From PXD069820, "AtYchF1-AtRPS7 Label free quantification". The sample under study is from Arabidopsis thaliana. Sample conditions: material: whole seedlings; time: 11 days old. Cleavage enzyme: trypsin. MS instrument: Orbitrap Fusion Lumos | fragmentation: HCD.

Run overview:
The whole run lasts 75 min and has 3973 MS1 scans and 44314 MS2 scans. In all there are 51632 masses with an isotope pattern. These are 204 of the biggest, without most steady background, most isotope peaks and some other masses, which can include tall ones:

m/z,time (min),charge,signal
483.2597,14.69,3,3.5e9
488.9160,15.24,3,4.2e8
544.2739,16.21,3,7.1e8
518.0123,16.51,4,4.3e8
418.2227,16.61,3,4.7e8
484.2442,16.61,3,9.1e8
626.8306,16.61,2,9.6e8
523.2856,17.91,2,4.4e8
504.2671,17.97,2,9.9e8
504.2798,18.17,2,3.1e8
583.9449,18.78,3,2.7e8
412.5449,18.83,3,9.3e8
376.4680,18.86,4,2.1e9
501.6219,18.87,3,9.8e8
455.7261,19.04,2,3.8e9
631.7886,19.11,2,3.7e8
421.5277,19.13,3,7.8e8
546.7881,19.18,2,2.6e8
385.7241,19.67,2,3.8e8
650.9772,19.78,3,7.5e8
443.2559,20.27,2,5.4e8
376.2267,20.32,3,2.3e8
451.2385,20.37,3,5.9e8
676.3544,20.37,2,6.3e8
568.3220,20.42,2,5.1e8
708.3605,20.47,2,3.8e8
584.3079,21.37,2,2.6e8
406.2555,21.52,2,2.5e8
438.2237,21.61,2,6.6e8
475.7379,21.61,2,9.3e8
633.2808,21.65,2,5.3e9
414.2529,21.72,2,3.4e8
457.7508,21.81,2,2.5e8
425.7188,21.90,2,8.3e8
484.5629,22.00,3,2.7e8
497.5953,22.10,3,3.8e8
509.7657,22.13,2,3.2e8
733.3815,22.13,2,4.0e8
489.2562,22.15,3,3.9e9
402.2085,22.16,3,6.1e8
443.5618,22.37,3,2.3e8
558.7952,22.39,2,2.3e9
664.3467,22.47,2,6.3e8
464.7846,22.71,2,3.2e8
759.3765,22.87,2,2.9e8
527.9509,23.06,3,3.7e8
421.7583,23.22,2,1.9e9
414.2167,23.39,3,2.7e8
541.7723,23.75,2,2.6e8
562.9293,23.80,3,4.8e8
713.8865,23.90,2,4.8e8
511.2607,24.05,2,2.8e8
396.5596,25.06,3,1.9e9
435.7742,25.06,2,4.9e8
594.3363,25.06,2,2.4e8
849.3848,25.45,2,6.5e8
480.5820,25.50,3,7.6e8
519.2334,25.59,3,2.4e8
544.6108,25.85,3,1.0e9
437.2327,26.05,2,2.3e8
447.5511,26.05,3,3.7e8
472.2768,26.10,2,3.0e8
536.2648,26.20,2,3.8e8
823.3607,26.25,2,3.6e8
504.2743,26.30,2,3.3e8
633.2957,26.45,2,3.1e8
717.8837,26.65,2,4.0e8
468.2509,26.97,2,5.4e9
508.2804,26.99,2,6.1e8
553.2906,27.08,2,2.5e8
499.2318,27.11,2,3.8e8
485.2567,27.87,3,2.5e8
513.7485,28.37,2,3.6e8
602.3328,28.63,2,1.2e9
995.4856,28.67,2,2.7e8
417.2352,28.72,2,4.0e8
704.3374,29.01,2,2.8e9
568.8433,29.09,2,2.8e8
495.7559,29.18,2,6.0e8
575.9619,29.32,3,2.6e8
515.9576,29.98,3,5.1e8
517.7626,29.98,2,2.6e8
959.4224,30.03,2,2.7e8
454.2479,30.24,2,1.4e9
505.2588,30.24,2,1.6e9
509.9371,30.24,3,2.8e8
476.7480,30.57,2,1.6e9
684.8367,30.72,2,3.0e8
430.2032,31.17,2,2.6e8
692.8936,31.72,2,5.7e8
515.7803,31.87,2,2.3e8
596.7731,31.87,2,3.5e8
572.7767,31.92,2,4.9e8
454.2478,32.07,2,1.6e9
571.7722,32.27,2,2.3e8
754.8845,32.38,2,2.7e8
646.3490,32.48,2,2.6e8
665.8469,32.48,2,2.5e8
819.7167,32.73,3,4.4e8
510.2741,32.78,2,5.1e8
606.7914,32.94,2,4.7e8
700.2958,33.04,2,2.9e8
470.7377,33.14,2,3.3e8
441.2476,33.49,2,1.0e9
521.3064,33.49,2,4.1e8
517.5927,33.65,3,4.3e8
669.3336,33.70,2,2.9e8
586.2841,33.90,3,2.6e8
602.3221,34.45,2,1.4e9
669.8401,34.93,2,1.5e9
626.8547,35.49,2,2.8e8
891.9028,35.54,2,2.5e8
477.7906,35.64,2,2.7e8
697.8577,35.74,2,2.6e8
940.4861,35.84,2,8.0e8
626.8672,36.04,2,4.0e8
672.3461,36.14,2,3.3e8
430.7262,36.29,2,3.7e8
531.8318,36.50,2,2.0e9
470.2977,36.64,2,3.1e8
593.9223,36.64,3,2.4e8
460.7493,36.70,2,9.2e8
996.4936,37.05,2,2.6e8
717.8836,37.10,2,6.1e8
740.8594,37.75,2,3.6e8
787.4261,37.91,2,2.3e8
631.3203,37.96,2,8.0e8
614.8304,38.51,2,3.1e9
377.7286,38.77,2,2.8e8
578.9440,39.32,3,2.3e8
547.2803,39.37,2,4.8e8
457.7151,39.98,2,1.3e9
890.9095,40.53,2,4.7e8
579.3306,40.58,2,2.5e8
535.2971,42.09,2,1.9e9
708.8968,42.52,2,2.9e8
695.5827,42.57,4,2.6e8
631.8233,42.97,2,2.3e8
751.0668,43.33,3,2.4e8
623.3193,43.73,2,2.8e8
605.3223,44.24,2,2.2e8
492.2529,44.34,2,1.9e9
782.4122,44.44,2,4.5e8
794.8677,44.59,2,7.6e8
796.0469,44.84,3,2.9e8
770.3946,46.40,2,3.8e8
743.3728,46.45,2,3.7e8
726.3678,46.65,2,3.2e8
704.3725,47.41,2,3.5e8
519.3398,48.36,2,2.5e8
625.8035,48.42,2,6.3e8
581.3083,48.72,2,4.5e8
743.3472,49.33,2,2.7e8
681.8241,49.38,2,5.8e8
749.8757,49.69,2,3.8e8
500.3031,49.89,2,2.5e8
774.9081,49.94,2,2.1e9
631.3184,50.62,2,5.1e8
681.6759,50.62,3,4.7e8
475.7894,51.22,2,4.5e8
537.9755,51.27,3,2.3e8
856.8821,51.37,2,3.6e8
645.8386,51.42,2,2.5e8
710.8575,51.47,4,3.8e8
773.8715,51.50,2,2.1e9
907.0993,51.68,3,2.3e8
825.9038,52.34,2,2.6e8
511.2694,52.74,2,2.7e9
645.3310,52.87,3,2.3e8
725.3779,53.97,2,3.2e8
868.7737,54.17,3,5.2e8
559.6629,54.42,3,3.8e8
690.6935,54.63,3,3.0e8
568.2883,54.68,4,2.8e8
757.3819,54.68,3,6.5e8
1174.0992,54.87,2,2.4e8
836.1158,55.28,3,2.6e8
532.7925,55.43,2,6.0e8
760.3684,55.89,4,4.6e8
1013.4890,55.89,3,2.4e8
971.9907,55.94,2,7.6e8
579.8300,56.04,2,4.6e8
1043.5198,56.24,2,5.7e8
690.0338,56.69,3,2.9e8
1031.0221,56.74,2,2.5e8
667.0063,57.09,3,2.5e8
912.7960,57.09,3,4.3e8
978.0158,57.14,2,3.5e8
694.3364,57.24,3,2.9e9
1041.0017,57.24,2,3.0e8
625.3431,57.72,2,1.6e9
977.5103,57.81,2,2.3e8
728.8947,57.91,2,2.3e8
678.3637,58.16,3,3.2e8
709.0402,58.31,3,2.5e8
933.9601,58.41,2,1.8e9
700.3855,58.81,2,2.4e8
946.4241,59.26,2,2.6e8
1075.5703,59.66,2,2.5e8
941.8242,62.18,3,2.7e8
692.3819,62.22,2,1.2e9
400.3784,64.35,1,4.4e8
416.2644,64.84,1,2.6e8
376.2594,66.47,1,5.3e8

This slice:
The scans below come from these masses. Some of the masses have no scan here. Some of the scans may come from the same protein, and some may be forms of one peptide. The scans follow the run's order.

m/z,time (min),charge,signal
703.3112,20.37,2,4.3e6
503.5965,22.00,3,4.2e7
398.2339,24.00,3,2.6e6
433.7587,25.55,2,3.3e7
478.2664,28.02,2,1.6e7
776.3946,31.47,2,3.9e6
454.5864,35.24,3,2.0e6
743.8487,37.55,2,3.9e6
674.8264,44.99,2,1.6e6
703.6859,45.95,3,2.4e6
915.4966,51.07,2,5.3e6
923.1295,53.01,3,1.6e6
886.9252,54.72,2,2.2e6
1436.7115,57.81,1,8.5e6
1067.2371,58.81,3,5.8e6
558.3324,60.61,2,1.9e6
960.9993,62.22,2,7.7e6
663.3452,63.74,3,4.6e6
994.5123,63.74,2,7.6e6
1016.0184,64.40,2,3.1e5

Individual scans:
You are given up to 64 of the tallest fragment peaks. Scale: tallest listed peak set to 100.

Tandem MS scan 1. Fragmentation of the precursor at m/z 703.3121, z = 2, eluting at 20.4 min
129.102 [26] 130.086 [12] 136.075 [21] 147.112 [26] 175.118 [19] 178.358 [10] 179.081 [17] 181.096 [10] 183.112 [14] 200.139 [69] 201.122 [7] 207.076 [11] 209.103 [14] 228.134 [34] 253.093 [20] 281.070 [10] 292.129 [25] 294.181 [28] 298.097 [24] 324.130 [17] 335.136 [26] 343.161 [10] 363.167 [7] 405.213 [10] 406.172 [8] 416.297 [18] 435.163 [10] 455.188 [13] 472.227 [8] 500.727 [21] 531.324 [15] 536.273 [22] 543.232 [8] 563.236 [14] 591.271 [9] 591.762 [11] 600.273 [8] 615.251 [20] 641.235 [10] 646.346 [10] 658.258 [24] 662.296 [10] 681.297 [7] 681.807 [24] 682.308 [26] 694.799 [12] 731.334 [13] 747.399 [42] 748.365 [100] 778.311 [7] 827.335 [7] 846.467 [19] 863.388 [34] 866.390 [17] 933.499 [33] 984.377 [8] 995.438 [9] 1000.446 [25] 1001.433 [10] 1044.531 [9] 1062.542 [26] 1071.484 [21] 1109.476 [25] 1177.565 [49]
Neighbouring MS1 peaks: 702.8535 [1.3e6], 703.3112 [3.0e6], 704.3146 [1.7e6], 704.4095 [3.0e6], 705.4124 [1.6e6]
Fragment matches: y1 +K (147.112); y2 +F (294.181); y6 (748.365); y7 +D (863.388); y8 +H (1000.446); y8(2+) (500.727); y9 +A (1071.484); y10(2+) +Q (600.273); b1 +[+43.0058]-Y (207.076); b2 +Q (335.136); b3 +A (406.172); b4 +H (543.232); b5 +D (658.258); b8 +PDN (984.377); y1-18 (129.102); y1-17 (130.086); y3-17 (405.213); y6-17 (731.334); y10-18(2+) (591.271); y10-17(2+) (591.762); b5-17 (641.235); a1 (179.081); precursor-17(2+) (694.799); int. AHD (324.130); int. PDNQ (455.188); Y immonium (136.075)
Peptide: [+43.0058]-YQAHDPDNQFK
How sure: fairly confident, 90%
Could also be: none found
Protein: Small ribosomal subunit protein uS17c (RPS17, P16180)

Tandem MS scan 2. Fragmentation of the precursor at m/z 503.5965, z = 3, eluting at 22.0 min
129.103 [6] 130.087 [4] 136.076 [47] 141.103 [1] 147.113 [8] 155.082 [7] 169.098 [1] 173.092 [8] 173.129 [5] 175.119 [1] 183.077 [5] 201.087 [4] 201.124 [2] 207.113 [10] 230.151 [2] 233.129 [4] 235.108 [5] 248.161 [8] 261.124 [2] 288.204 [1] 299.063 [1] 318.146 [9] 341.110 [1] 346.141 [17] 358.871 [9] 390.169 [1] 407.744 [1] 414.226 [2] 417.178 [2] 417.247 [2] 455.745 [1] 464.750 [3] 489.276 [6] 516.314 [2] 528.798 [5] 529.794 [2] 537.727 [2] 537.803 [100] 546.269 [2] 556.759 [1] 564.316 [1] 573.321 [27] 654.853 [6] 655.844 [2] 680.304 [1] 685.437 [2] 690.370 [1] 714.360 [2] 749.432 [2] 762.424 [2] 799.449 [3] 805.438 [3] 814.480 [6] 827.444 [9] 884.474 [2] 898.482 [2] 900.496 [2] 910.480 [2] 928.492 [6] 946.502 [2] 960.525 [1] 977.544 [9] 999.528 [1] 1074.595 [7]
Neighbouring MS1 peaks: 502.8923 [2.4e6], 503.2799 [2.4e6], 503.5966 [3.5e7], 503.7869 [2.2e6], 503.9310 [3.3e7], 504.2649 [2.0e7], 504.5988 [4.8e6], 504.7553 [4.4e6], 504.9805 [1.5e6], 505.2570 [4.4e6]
Fragment matches: y1 +K (147.113); y2 +T (248.161); y6 (685.437); y7 +E (814.480); y7(2+) (407.744); y8 +Y (977.544); y8(2+) (489.276); y9 +P (1074.595); y9(2+) (537.803); y10(2+) +A (573.321); y11(2+) +Y (654.853); y12(2+) +A (690.370); b2 +EA (201.087); y1-18 (129.103); y1-17 (130.087); y2-18 (230.151); y8-17 (960.525); y9-18(2+) (528.798); y10-18(2+) (564.316); b2-18 (183.077); b3-18 (346.141); b4-18 (417.178); a2 (173.092); int. AP-28 (141.103); int. AP (169.098); int. AY-28 (207.113); int. PY-28 (233.129); int. AY (235.108); int. PY (261.124); int. PYE (390.169); int. PYER (546.269); int. PYERPA (714.360); Y immonium (136.076)
Peptide: EAYAPYERPALTK
How sure: confident, 99%
Could also be: none found
Protein: Monodehydroascorbate reductase, chloroplastic/mitochondrial (MDAR5, P92947)

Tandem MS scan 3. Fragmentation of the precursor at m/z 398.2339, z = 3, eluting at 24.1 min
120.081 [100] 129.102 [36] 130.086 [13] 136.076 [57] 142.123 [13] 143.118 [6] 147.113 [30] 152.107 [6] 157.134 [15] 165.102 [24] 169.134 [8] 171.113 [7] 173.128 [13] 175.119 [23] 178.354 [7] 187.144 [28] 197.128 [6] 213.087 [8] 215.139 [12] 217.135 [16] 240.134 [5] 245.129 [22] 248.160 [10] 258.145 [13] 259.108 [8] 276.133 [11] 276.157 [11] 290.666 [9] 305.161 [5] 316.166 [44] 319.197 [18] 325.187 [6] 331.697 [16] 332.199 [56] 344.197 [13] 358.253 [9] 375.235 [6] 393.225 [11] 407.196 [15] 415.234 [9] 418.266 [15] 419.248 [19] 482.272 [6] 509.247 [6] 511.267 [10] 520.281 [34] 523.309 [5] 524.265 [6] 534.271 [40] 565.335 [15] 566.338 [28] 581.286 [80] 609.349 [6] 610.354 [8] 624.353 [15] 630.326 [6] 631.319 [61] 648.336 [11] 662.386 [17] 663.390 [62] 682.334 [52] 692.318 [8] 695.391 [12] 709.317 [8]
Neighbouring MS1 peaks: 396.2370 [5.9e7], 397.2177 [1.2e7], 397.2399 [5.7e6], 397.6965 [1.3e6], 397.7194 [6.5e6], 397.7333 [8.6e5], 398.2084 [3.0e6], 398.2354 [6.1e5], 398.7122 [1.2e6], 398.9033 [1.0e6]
Fragment matches: -
Peptide: unidentified

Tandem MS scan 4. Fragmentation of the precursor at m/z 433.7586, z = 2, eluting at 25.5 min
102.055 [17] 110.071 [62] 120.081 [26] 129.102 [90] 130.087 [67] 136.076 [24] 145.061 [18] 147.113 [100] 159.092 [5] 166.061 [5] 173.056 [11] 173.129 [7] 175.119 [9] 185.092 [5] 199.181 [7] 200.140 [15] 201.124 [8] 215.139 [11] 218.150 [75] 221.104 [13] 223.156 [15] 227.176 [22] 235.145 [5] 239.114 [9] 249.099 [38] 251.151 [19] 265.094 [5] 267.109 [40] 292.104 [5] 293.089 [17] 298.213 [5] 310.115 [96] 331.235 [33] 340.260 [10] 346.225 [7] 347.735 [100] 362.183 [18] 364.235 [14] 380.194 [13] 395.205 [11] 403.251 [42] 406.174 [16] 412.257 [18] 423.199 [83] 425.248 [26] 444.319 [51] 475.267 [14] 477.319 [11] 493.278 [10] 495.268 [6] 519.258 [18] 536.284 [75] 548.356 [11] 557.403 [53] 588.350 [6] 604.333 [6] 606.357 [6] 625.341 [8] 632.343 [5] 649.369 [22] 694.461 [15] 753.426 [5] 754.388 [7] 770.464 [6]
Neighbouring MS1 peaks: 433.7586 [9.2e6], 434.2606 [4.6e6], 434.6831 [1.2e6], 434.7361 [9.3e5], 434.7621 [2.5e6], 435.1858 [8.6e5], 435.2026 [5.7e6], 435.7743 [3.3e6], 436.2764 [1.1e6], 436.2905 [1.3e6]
Fragment matches: y1 +K (147.113); y2 +A (218.150); y3 +L (331.235); y4 +L (444.319); b4 (423.199); b5 +L (536.284); b6 +L (649.369); y1-18 (129.102); y1-17 (130.087); y2-18 (200.140); y2-17 (201.124); a4 (395.205); precursor-17(2+) (425.248); int. LLA (298.213); E immonium (102.055); H immonium (110.071)
Peptide: HVEGLLAK
How sure: fairly confident, 90%
Could also be: none found
Protein: Probable disease resistance protein At1g15890 (At1g15890, Q9LMP6)

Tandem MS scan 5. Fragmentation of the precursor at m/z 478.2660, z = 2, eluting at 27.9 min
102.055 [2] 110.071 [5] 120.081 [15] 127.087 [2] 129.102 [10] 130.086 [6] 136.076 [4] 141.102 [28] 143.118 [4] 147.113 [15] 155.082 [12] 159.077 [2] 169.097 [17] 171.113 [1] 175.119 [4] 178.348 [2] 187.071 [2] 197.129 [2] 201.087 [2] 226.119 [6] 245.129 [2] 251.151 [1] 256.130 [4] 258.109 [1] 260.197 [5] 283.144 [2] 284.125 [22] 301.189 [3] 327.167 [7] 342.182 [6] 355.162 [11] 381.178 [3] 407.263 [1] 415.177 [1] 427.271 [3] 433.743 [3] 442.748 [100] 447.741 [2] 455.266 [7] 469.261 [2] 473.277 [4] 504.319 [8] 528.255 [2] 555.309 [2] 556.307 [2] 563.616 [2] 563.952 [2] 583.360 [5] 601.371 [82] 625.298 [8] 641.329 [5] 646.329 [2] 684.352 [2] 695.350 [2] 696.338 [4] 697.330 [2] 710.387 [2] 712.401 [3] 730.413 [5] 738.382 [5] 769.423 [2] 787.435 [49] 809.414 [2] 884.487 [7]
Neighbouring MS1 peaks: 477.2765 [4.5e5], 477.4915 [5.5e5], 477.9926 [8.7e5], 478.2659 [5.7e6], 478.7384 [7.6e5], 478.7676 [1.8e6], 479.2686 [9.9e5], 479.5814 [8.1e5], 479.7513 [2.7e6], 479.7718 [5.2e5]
Fragment matches: -
Peptide: unidentified

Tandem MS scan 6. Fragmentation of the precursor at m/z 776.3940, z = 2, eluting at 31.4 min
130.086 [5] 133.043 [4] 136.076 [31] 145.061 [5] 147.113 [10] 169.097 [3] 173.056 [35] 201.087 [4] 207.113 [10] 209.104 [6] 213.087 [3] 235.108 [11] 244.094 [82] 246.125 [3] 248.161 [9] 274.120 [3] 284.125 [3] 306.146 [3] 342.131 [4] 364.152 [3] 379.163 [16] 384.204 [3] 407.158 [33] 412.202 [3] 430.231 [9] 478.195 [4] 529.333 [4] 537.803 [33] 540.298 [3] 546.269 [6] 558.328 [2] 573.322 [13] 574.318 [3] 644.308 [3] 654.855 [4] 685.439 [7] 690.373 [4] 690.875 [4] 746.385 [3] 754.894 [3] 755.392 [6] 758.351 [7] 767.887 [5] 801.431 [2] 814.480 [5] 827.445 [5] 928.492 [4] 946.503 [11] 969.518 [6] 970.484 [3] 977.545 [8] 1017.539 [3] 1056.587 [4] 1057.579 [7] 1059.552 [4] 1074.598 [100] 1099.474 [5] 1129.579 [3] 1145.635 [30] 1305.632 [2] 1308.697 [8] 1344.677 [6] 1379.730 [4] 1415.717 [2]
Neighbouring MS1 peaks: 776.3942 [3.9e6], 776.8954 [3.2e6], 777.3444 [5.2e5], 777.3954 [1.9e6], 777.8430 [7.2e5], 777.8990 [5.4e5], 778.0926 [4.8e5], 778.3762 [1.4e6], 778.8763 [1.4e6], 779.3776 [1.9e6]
Compared with scan 2, the neutral mass is about 43.01 Da heavier. Recurring here: scan 2's y6, y7, y8, y9, y9(2+), y10(2+), y11(2+) and y12(2+). Moved by the same mass: scan 2's b2 to 244.094.
Fragment matches: y1 +K (147.113); y2 +T (248.161); y5 +PAL (529.333); y6 +R (685.439); y7 +E (814.480); y8 +Y (977.545); y9 +P (1074.598); y9(2+) (537.803); y10 +A (1145.635); y10(2+) (573.322); y11 +Y (1308.697); y11(2+) (654.855); y12 +A (1379.730); y12(2+) (690.373); b1 +[+43.0058]-E (173.056); b2 +A (244.094); b3 +Y (407.158); b4 +A (478.195); y1-17 (130.086); y9-18 (1056.587); y9-17 (1057.579); b11-17(2+) (644.308); a1 (145.061); a3 (379.163); precursor-17(2+) (767.887); int. AP (169.097); int. AY-28 (207.113); int. AY (235.108); int. AYA (306.146); int. PYER (546.269); Y immonium (136.076); y12(2+)+i (690.875)
Peptide: [+43.0058]-EAYAPYERPALTK
How sure: fairly confident, 90%
Could also be: none found
Protein: Monodehydroascorbate reductase, chloroplastic/mitochondrial (MDAR5, P92947)

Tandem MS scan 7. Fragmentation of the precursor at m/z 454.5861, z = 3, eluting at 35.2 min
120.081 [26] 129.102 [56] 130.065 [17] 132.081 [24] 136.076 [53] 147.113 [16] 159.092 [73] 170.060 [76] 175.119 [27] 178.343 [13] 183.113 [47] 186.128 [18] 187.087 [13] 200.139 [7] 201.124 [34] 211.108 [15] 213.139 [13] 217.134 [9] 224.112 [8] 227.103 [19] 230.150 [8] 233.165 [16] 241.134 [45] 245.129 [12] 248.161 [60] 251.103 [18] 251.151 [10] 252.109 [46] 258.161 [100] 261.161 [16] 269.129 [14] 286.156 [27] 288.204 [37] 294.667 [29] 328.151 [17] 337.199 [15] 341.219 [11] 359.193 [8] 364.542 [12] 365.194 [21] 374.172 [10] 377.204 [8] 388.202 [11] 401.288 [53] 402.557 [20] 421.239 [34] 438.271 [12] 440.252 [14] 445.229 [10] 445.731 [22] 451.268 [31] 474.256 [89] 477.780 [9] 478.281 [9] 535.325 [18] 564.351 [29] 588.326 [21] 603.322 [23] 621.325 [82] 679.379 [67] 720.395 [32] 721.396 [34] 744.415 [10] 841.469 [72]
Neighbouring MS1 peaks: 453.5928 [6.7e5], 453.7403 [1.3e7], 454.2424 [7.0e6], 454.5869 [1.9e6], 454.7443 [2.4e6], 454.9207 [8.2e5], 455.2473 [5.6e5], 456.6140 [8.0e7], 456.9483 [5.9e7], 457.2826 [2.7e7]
Fragment matches: y1 +R (175.119); y2 +I (288.204); y3 +Y (451.268); y4 +H (588.326); y4(2+) (294.667); y6 +GV (744.415); y7 +P (841.469); y7(2+) (421.239); y8(2+) +L (477.780); y9(3+) +H (364.542); y11(3+) +GG (402.557); y4-17(2+) (286.156); a1 (129.102); int. GGH (252.109); int. GGHL (365.194); Y immonium (136.076); y8(2+)+i (478.281)
Peptide: [+43.0058]-IGGHLPGVHYIR
How sure: fairly confident, 85%
Could also be: none found
Protein: Monodehydroascorbate reductase, chloroplastic/mitochondrial (MDAR5, P92947)

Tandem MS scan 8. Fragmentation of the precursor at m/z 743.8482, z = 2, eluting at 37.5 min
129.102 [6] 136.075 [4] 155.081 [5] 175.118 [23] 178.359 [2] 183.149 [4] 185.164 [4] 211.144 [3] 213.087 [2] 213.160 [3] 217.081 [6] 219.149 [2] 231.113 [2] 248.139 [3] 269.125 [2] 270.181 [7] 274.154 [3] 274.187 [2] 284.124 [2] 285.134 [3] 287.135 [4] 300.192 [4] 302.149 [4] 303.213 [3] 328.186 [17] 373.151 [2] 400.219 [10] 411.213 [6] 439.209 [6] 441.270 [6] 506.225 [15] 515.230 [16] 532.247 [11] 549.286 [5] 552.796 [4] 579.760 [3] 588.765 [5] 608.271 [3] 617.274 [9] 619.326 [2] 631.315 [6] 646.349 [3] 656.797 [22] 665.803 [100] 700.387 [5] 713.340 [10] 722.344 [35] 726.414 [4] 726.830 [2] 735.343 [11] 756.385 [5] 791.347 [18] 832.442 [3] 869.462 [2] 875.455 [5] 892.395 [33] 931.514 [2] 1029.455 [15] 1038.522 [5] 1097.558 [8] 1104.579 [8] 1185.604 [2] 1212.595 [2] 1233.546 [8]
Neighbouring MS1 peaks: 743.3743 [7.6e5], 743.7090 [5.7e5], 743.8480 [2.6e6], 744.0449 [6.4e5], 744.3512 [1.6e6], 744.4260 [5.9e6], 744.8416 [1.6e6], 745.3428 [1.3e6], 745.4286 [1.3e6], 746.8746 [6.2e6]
Fragment matches: y1 +R (175.118); y6 (532.247); y7 +V (631.315); y8 +C[+57.0215] (791.347); y9 +T (892.395); y10 +H (1029.455); y10(2+) (515.230); y11(2+) +F (588.765); y12 +G (1233.546); y12(2+) (617.274); y13(2+) +P (665.803); b13(2+) (656.797); y2-17 (287.135); y10-18(2+) (506.225); y11-18(2+) (579.760); y12-18(2+) (608.271); a1 (129.102); int. PG (155.081); int. FH (285.134); int. PGF (302.149); int. PGFH (439.209)
Peptide: [+43.0058]-LPGFHTC[+57.0215]VGGGGER
How sure: fairly confident, 90%
Could also be: none found
Protein: Monodehydroascorbate reductase, chloroplastic/mitochondrial (MDAR5, P92947)

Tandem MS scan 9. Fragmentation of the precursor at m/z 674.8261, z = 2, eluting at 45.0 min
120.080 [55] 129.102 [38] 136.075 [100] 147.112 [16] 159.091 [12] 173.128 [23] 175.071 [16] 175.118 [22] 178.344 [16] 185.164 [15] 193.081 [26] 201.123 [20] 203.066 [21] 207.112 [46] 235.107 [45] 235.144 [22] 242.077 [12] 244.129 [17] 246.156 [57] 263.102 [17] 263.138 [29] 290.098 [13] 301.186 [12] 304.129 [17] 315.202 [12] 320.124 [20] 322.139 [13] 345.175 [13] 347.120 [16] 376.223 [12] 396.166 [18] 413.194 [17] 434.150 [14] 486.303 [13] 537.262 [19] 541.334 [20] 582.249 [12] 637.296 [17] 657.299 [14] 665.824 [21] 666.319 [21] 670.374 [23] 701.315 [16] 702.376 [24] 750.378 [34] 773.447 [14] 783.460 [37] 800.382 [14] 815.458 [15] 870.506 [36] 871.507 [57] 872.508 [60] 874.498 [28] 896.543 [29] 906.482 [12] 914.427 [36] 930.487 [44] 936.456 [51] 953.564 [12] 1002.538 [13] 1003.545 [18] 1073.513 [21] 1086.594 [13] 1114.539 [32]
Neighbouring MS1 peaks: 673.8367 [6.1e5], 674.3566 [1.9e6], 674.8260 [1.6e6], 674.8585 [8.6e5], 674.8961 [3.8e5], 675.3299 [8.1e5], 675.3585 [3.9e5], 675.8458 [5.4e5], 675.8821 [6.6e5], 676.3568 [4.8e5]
Fragment matches: y1 +K (147.112); y5 (701.315); y6 +V (800.382); y7 +N (914.427); y9 +SI (1114.539); b2 +YA (235.107); b3 +S (322.139); y1-18 (129.102); b3-18 (304.129); a2 (207.112); precursor-18(2+) (665.824); F immonium (120.080); Y immonium (136.075)
Peptide: YASINVEDFYK
How sure: fairly confident, 95%
Could also be: none found
Protein: Tetraspanin-7 (TET7, Q9SUD4)
Probable co-eluting peptide: QFHWLFEDAR, 2+, precursor 674.83. Ions: y1 (175.118); y2 (246.156); b3 (413.194); y5 (637.296); y6 (750.378); y7 (936.456); y8 (1073.513)

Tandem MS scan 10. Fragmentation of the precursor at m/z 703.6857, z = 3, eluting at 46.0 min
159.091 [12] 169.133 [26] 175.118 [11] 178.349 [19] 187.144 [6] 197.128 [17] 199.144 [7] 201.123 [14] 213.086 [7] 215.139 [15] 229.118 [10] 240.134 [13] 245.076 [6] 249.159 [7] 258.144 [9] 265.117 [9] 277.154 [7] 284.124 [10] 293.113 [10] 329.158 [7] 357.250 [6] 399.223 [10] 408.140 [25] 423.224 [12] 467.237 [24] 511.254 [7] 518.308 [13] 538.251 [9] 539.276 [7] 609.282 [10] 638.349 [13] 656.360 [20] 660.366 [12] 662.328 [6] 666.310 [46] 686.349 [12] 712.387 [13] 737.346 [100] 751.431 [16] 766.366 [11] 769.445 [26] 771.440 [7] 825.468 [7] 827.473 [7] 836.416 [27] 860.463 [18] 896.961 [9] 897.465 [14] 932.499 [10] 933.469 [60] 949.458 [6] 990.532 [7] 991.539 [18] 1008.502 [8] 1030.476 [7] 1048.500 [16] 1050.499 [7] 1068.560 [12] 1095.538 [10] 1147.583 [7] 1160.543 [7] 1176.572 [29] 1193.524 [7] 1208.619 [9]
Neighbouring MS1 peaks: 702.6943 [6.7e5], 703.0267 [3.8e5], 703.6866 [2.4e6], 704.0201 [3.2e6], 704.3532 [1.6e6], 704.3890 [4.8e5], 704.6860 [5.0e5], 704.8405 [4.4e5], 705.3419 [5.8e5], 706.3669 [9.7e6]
Fragment matches: y3 +FEK (423.224); y4 +D (538.251); y5 +A (609.282); y6 +G (666.310); y7 +A (737.346); y8 +V (836.416); y9 +P (933.469); y9(2+) (467.237); y10 +D (1048.500); b2 +EK (258.144); b6 (656.360); b7 +I (769.445); b8 +Y (932.499); b10 +ED (1176.572); y10-18 (1030.476); b2-18 (240.134); b5-18 (539.276); b6-18 (638.349); b7-18 (751.431); int. PV-28 (169.133); int. PV (197.128); int. EV-28 (201.123); int. DP (213.086); int. EV (229.118); int. ED (245.076); int. IY-28 (249.159); int. YE-28 (265.117); int. IY (277.154); int. YE (293.113); int. GIEV (399.223); int. YED (408.140); int. PVAGAD (511.254)
Peptide: EKGIEVIYEDPVAGADFEK
How sure: confident, 99%
Could also be: none found
Protein: Monodehydroascorbate reductase, chloroplastic/mitochondrial (MDAR5, P92947)

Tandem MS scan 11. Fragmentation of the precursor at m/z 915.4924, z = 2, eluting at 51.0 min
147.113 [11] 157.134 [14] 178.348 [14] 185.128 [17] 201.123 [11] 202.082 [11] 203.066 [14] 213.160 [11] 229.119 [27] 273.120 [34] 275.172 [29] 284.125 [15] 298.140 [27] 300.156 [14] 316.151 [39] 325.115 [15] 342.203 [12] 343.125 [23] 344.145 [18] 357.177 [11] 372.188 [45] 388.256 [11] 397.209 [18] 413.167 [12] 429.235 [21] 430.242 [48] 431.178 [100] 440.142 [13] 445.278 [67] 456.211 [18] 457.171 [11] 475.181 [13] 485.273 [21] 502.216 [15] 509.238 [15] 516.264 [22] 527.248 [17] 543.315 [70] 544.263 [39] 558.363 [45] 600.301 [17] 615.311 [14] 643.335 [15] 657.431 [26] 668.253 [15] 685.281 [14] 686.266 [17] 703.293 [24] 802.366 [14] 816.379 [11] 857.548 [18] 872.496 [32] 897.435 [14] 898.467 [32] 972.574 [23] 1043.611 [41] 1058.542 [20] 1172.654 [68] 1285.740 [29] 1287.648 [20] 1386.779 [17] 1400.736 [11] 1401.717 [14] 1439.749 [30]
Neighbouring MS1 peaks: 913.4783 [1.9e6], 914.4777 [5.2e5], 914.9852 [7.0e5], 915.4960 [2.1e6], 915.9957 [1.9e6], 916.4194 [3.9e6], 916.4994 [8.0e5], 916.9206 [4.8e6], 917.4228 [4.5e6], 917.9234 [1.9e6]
Fragment matches: y1 +K (147.113); y3 +GA (275.172); y4 +I (388.256); y5 +G (445.278); y6 +I (558.363); y7 +V (657.431); y9 +TV (857.548); y10 +D (972.574); y11 +A (1043.611); y12 +E (1172.654); y13 +I (1285.740); y14 +T (1386.779); b2 +LA (185.128); b3 +D (300.156); b4 +G (357.177); y2-17 (201.123); b6-18 (527.248); a2 (157.134); int. DTV-18 (298.140); int. DTV (316.151)
Peptide: LADGSTIEADTVVIGIGAK
How sure: fairly confident, 90%
Could also be: none found
Protein: Monodehydroascorbate reductase, chloroplastic/mitochondrial (MDAR5, P92947)

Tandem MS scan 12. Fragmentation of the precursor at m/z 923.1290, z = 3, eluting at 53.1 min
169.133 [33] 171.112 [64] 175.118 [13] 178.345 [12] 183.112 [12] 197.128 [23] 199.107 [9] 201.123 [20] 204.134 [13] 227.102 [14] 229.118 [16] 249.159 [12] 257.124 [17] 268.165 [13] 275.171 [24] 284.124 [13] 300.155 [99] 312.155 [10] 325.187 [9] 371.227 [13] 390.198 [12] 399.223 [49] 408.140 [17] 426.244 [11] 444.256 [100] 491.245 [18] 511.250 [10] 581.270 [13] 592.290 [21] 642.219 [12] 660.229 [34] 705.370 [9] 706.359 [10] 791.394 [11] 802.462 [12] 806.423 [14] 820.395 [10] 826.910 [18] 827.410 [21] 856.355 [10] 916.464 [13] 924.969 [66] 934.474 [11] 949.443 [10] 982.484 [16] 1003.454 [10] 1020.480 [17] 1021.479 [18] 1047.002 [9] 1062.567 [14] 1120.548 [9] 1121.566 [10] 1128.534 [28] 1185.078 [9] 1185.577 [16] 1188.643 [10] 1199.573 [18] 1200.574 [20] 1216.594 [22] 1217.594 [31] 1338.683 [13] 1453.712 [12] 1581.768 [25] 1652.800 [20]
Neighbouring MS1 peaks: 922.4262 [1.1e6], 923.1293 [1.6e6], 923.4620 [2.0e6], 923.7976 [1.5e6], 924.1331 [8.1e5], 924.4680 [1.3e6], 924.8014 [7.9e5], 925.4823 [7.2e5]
Fragment matches: y2 +GK (204.134); y3 +A (275.171); y4 +D (390.198); y5 +T (491.245); y6 +T (592.290); y7 +L (705.370); y8 +T (806.423); y9 +Q (934.474); y10 +K (1062.567); y12 +FE (1338.683); y13 +D (1453.712); y15 +GA (1581.768); y15(2+) (791.394); y16 +A (1652.800); y16(2+) (826.910); y18(2+) +PV (924.969); y19(2+) +D (982.484); y20(2+) +E (1047.002); y21(2+) +Y (1128.534); y22(2+) +I (1185.078); b2 +GI (171.112); b3 +E (300.155); b4 +V (399.223); y9-18 (916.464); a4 (371.227); int. PV-28 (169.133); int. PV (197.128); int. EV-28 (201.123); int. EV (229.118); int. PVA (268.165); int. DPV (312.155); int. PVAG (325.187); int. YED (408.140); int. PVAGAD (511.250); y16(2+)+i (827.410); y22(2+)+i (1185.577)
Peptide: GIEVIYEDPVAGADFEKQTLTTDAGK
How sure: confident, 99%
Could also be: none found
Protein: Monodehydroascorbate reductase, chloroplastic/mitochondrial (MDAR5, P92947)

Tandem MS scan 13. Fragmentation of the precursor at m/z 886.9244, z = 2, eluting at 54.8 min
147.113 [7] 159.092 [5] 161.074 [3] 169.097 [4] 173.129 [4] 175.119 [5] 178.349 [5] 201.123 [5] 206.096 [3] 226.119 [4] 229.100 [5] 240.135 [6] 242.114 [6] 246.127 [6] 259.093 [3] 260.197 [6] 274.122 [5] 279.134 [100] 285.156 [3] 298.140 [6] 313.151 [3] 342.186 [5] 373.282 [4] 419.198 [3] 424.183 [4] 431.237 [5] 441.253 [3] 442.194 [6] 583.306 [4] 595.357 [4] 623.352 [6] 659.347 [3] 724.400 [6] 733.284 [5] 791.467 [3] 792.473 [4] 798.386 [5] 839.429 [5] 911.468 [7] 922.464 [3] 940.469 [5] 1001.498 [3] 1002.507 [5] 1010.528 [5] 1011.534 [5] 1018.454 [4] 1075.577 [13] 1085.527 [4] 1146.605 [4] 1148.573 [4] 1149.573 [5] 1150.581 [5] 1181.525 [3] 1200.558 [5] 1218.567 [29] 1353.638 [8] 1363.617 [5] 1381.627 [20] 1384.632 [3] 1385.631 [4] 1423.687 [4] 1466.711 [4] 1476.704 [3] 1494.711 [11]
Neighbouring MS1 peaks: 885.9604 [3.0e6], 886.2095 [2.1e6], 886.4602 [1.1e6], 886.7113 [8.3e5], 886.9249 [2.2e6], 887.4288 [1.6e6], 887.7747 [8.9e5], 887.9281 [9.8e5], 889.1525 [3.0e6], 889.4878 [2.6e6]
Fragment matches: y2 +PY (279.134); b2 +SL (201.123); b6 (623.352); b7 +T (724.400); b8 +D (839.429); b9 +T (940.469); b11 +YD (1218.567); b12 +Y (1381.627); b13 +L (1494.711); b9-18 (922.464); b10-18 (1085.527); b11-18 (1200.558); b12-18 (1363.617); b13-18 (1476.704); a2 (173.129); a6 (595.357); a12 (1353.638); a13 (1466.711)
Peptide: SLLTAHTDTYDYLPY
How sure: confident, 99%
Could also be: none found
Protein: Monodehydroascorbate reductase, chloroplastic/mitochondrial (MDAR5, P92947)

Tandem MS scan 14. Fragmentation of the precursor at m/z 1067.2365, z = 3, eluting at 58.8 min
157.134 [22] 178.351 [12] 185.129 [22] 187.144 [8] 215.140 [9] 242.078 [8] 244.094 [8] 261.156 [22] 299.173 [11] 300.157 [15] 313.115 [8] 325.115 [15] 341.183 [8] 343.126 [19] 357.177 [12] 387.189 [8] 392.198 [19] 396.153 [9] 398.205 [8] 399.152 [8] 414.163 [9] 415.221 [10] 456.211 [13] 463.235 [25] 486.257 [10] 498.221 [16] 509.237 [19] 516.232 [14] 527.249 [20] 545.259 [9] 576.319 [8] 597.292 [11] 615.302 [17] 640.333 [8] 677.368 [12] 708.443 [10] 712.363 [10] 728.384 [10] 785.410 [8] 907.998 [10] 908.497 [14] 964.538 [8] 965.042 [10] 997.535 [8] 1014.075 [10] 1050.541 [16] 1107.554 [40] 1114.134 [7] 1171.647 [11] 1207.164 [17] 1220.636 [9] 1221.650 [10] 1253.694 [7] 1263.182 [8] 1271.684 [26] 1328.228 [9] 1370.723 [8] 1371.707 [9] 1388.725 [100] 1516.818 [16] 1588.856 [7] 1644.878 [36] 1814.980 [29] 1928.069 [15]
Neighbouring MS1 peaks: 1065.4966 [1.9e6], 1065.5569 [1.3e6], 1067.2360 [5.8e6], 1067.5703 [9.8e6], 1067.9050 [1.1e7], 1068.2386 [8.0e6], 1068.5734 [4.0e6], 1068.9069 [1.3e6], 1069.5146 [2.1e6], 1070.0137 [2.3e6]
Compared with scan 11, the neutral mass is about 1369.72 Da heavier. Shared peaks include that scan's b2, b3 and b4. Shifted by that mass: scan 11's y1 to 1516.818 (y14 here), y3 to 1644.878 (y16 here), y5 to 1814.980 (y18 here), y6 to 1928.069 (y19 here).
Fragment matches: y2 +NK (261.156); y3 +M (392.198); y4 +A (463.235); y5 +L (576.319); y6 +T (677.368); y9 +PFE (1050.541); y10 +G (1107.554); y11 +I (1220.636); y13 +PA (1388.725); y14 +K (1516.818); y16 +GA (1644.878); y18 +GI (1814.980); y18(2+) (907.998); y19 +I (1928.069); y19(2+) (964.538); y20(2+) +V (1014.075); y22(2+) +TV (1114.134); y23(2+) +D (1171.647); y24(2+) +A (1207.164); y25(2+) +E (1271.684); y26(2+) +I (1328.228); b2 +LA (185.129); b3 +D (300.157); b4 +G (357.177); b6 +ST (545.259); y13-18 (1370.723); y13-17 (1371.707); y25-17(2+) (1263.182); b6-18 (527.249); b7-18 (640.333); a2 (157.134); int. TI-28 (187.144); int. TI (215.140); int. ADG (244.094); int. GIGA (299.173); int. ADTV (387.189); int. TIEA (415.221); y18(2+)+i (908.497); y19(2+)+i (965.042); y11+i (1221.650)
Peptide: LADGSTIEADTVVIGIGAKPAIGPFETLAMNK
How sure: confident, 99%
Could also be: none found
Protein: Monodehydroascorbate reductase, chloroplastic/mitochondrial (MDAR5, P92947)

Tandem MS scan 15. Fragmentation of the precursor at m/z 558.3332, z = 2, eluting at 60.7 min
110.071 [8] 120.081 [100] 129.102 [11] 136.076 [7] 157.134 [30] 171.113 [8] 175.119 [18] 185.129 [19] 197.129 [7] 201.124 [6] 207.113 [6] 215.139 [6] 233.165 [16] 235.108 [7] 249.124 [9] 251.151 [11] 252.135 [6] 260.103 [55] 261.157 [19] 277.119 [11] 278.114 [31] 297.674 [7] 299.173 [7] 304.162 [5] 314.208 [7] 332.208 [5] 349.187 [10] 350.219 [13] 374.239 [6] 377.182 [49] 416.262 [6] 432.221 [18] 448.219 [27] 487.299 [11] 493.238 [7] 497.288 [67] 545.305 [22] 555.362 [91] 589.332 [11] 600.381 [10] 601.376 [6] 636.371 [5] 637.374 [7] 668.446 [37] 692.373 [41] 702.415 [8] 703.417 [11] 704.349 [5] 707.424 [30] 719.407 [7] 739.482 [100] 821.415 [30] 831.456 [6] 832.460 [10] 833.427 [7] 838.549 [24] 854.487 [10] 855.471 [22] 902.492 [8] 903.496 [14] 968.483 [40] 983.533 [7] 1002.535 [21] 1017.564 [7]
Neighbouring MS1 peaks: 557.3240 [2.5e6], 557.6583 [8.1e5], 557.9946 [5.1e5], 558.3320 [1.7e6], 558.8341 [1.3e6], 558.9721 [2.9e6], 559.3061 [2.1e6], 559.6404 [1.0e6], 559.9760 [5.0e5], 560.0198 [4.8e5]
Fragment matches: y1 +R (175.119); y5 (555.362); y6 +L (668.446); y7 +A (739.482); y8 +V (838.549); b2 +[+43.0058]-SF (278.114); b3 +V (377.182); b4 +A (448.219); b2-18 (260.103); a3 (349.187); int. AL-28 (157.134); int. VA (171.113); int. AL (185.129); int. PV (197.129); F immonium (120.081)
Peptide: [+43.0058]-SFVALPVIAR
How sure: fairly confident, 90%
Could also be: none found
Protein: Small ribosomal subunit protein uS17c (RPS17, P16180)

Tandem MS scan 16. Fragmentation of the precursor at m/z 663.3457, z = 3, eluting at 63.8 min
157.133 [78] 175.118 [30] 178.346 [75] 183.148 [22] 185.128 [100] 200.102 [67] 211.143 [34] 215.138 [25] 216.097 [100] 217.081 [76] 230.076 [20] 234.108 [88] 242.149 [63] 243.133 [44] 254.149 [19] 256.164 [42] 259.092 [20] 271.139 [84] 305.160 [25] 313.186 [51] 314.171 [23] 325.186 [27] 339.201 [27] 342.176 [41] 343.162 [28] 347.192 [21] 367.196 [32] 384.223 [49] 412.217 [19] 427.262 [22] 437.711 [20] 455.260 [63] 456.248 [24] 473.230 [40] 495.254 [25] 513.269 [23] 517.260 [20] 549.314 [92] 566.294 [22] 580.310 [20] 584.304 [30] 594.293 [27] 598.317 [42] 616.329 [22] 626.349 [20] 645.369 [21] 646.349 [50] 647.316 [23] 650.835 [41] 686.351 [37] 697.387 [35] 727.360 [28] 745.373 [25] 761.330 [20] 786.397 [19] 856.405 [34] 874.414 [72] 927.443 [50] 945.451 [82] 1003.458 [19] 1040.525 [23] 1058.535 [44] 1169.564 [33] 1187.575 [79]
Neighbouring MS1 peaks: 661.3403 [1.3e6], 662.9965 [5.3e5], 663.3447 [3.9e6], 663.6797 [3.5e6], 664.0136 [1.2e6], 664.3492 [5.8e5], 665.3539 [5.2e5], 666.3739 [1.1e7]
Fragment matches: y2 +QS (234.108); y3 +L (347.192); b2 +LA (185.128); b6 (517.260); b7 +V (616.329); b8 +E (745.373); b9 +E (874.414); b10 +A (945.451); b11 +L (1058.535); b12 +E (1187.575); y2-18 (216.097); y2-17 (217.081); b3-18 (254.149); b4-18 (325.186); b5-18 (412.217); b7-18 (598.317); b8-18 (727.360); b9-18 (856.405); b10-18 (927.443); b11-18 (1040.525); b12-18 (1169.564); a2 (157.133); int. AQ (200.102); int. LE-28 (215.138); int. LQ (242.149); int. LE (243.133); int. AAL (256.164); int. EE (259.092); int. AQA (271.139); int. IAQ (313.186); int. EAL (314.171); int. AQAA (342.176); int. IAQA (384.223)
Peptide: LASASSVEEALEIAQAALQS
How sure: confident, 99%
Could also be: none found
Protein: Monodehydroascorbate reductase, chloroplastic/mitochondrial (MDAR5, P92947)

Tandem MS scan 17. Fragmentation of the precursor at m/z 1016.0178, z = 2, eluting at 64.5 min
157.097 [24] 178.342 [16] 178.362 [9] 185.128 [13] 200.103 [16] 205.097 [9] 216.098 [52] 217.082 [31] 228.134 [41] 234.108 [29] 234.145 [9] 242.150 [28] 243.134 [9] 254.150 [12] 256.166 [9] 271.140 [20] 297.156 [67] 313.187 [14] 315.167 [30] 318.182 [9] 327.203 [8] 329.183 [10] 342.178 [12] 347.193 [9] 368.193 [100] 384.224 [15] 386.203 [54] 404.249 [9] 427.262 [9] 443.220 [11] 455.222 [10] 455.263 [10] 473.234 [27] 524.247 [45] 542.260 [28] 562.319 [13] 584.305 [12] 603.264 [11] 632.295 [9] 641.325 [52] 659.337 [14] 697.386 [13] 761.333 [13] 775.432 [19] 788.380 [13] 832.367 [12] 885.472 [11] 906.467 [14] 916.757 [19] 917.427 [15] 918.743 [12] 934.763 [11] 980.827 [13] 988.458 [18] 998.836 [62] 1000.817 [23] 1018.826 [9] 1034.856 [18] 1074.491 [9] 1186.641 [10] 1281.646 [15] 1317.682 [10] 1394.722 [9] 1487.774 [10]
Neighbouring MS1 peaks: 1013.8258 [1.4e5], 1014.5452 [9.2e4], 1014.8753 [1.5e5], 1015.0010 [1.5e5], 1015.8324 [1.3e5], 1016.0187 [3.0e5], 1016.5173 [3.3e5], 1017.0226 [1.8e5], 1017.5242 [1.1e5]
Relative to scan 16, the neutral mass is about 43.01 Da heavier. Shared peaks include that scan's y2 and y3. Moved by the same mass: scan 16's b2 to 228.134, b7 to 659.337, b8 to 788.380, b9 to 917.427, b10 to 988.458.
Fragment matches: y2 +QS (234.108); y3 +L (347.193); b1 +[+43.0058]-L (157.097); b2 +A (228.134); b3 +S (315.167); b4 +A (386.203); b5 +S (473.234); b7 +SV (659.337); b8 +E (788.380); b9 +E (917.427); b10 +A (988.458); y2-18 (216.098); y2-17 (217.082); y3-18 (329.183); b3-18 (297.156); b4-18 (368.193); b5-18 (455.222); b6-18 (542.260); b7-18 (641.325); int. AL (185.128); int. AQ (200.103); int. LQ (242.150); int. LE (243.134); int. AAL (256.166); int. AQA (271.140); int. IAQ (313.187); int. AQAA (342.178); int. IAQA (384.224)
Peptide: [+43.0058]-LASASSVEEALEIAQAALQS
How sure: fairly confident, 90%
Could also be: none found
Protein: Monodehydroascorbate reductase, chloroplastic/mitochondrial (MDAR5, P92947)

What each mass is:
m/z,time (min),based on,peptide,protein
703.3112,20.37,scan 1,[+43.0058]-YQAHDPDNQFK,RPS17
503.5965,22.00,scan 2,EAYAPYERPALTK,MDAR5
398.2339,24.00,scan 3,no label,-
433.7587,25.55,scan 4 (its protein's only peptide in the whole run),HVEGLLAK,At1g15890 (rests on one peptide)
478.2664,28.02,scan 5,no label,-
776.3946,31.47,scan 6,[+43.0058]-EAYAPYERPALTK,MDAR5
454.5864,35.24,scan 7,[+43.0058]-IGGHLPGVHYIR,MDAR5
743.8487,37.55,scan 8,[+43.0058]-LPGFHTC[+57.0215]VGGGGER,MDAR5
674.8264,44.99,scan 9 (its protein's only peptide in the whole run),YASINVEDFYK,TET7 (rests on one peptide)
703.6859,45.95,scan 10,EKGIEVIYEDPVAGADFEK,MDAR5
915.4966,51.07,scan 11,LADGSTIEADTVVIGIGAK,MDAR5
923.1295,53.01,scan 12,GIEVIYEDPVAGADFEKQTLTTDAGK,MDAR5
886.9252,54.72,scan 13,SLLTAHTDTYDYLPY,MDAR5
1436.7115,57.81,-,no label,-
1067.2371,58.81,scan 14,LADGSTIEADTVVIGIGAKPAIGPFETLAMNK,MDAR5
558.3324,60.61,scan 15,[+43.0058]-SFVALPVIAR,RPS17
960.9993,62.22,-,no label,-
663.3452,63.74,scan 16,LASASSVEEALEIAQAALQS,MDAR5
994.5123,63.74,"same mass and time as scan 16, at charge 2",LASASSVEEALEIAQAALQS,MDAR5
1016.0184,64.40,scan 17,[+43.0058]-LASASSVEEALEIAQAALQS,MDAR5

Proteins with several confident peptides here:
- Scans 1 and 15: 2 peptides of Small ribosomal subunit protein uS17c (RPS17, P16180). These scans cover residues 89-99 and 117-126 of its 149 residues.
- Scans 2, 6, 7, 8, 10, 11, 12, 13, 14, 16 and 17: 9 peptides of Monodehydroascorbate reductase, chloroplastic/mitochondrial (MDAR5, P92947). These scans cover residues 95-107, 120-133, 141-168, 190-201, 297-328, 382-396 and 474-493 of its 493 residues.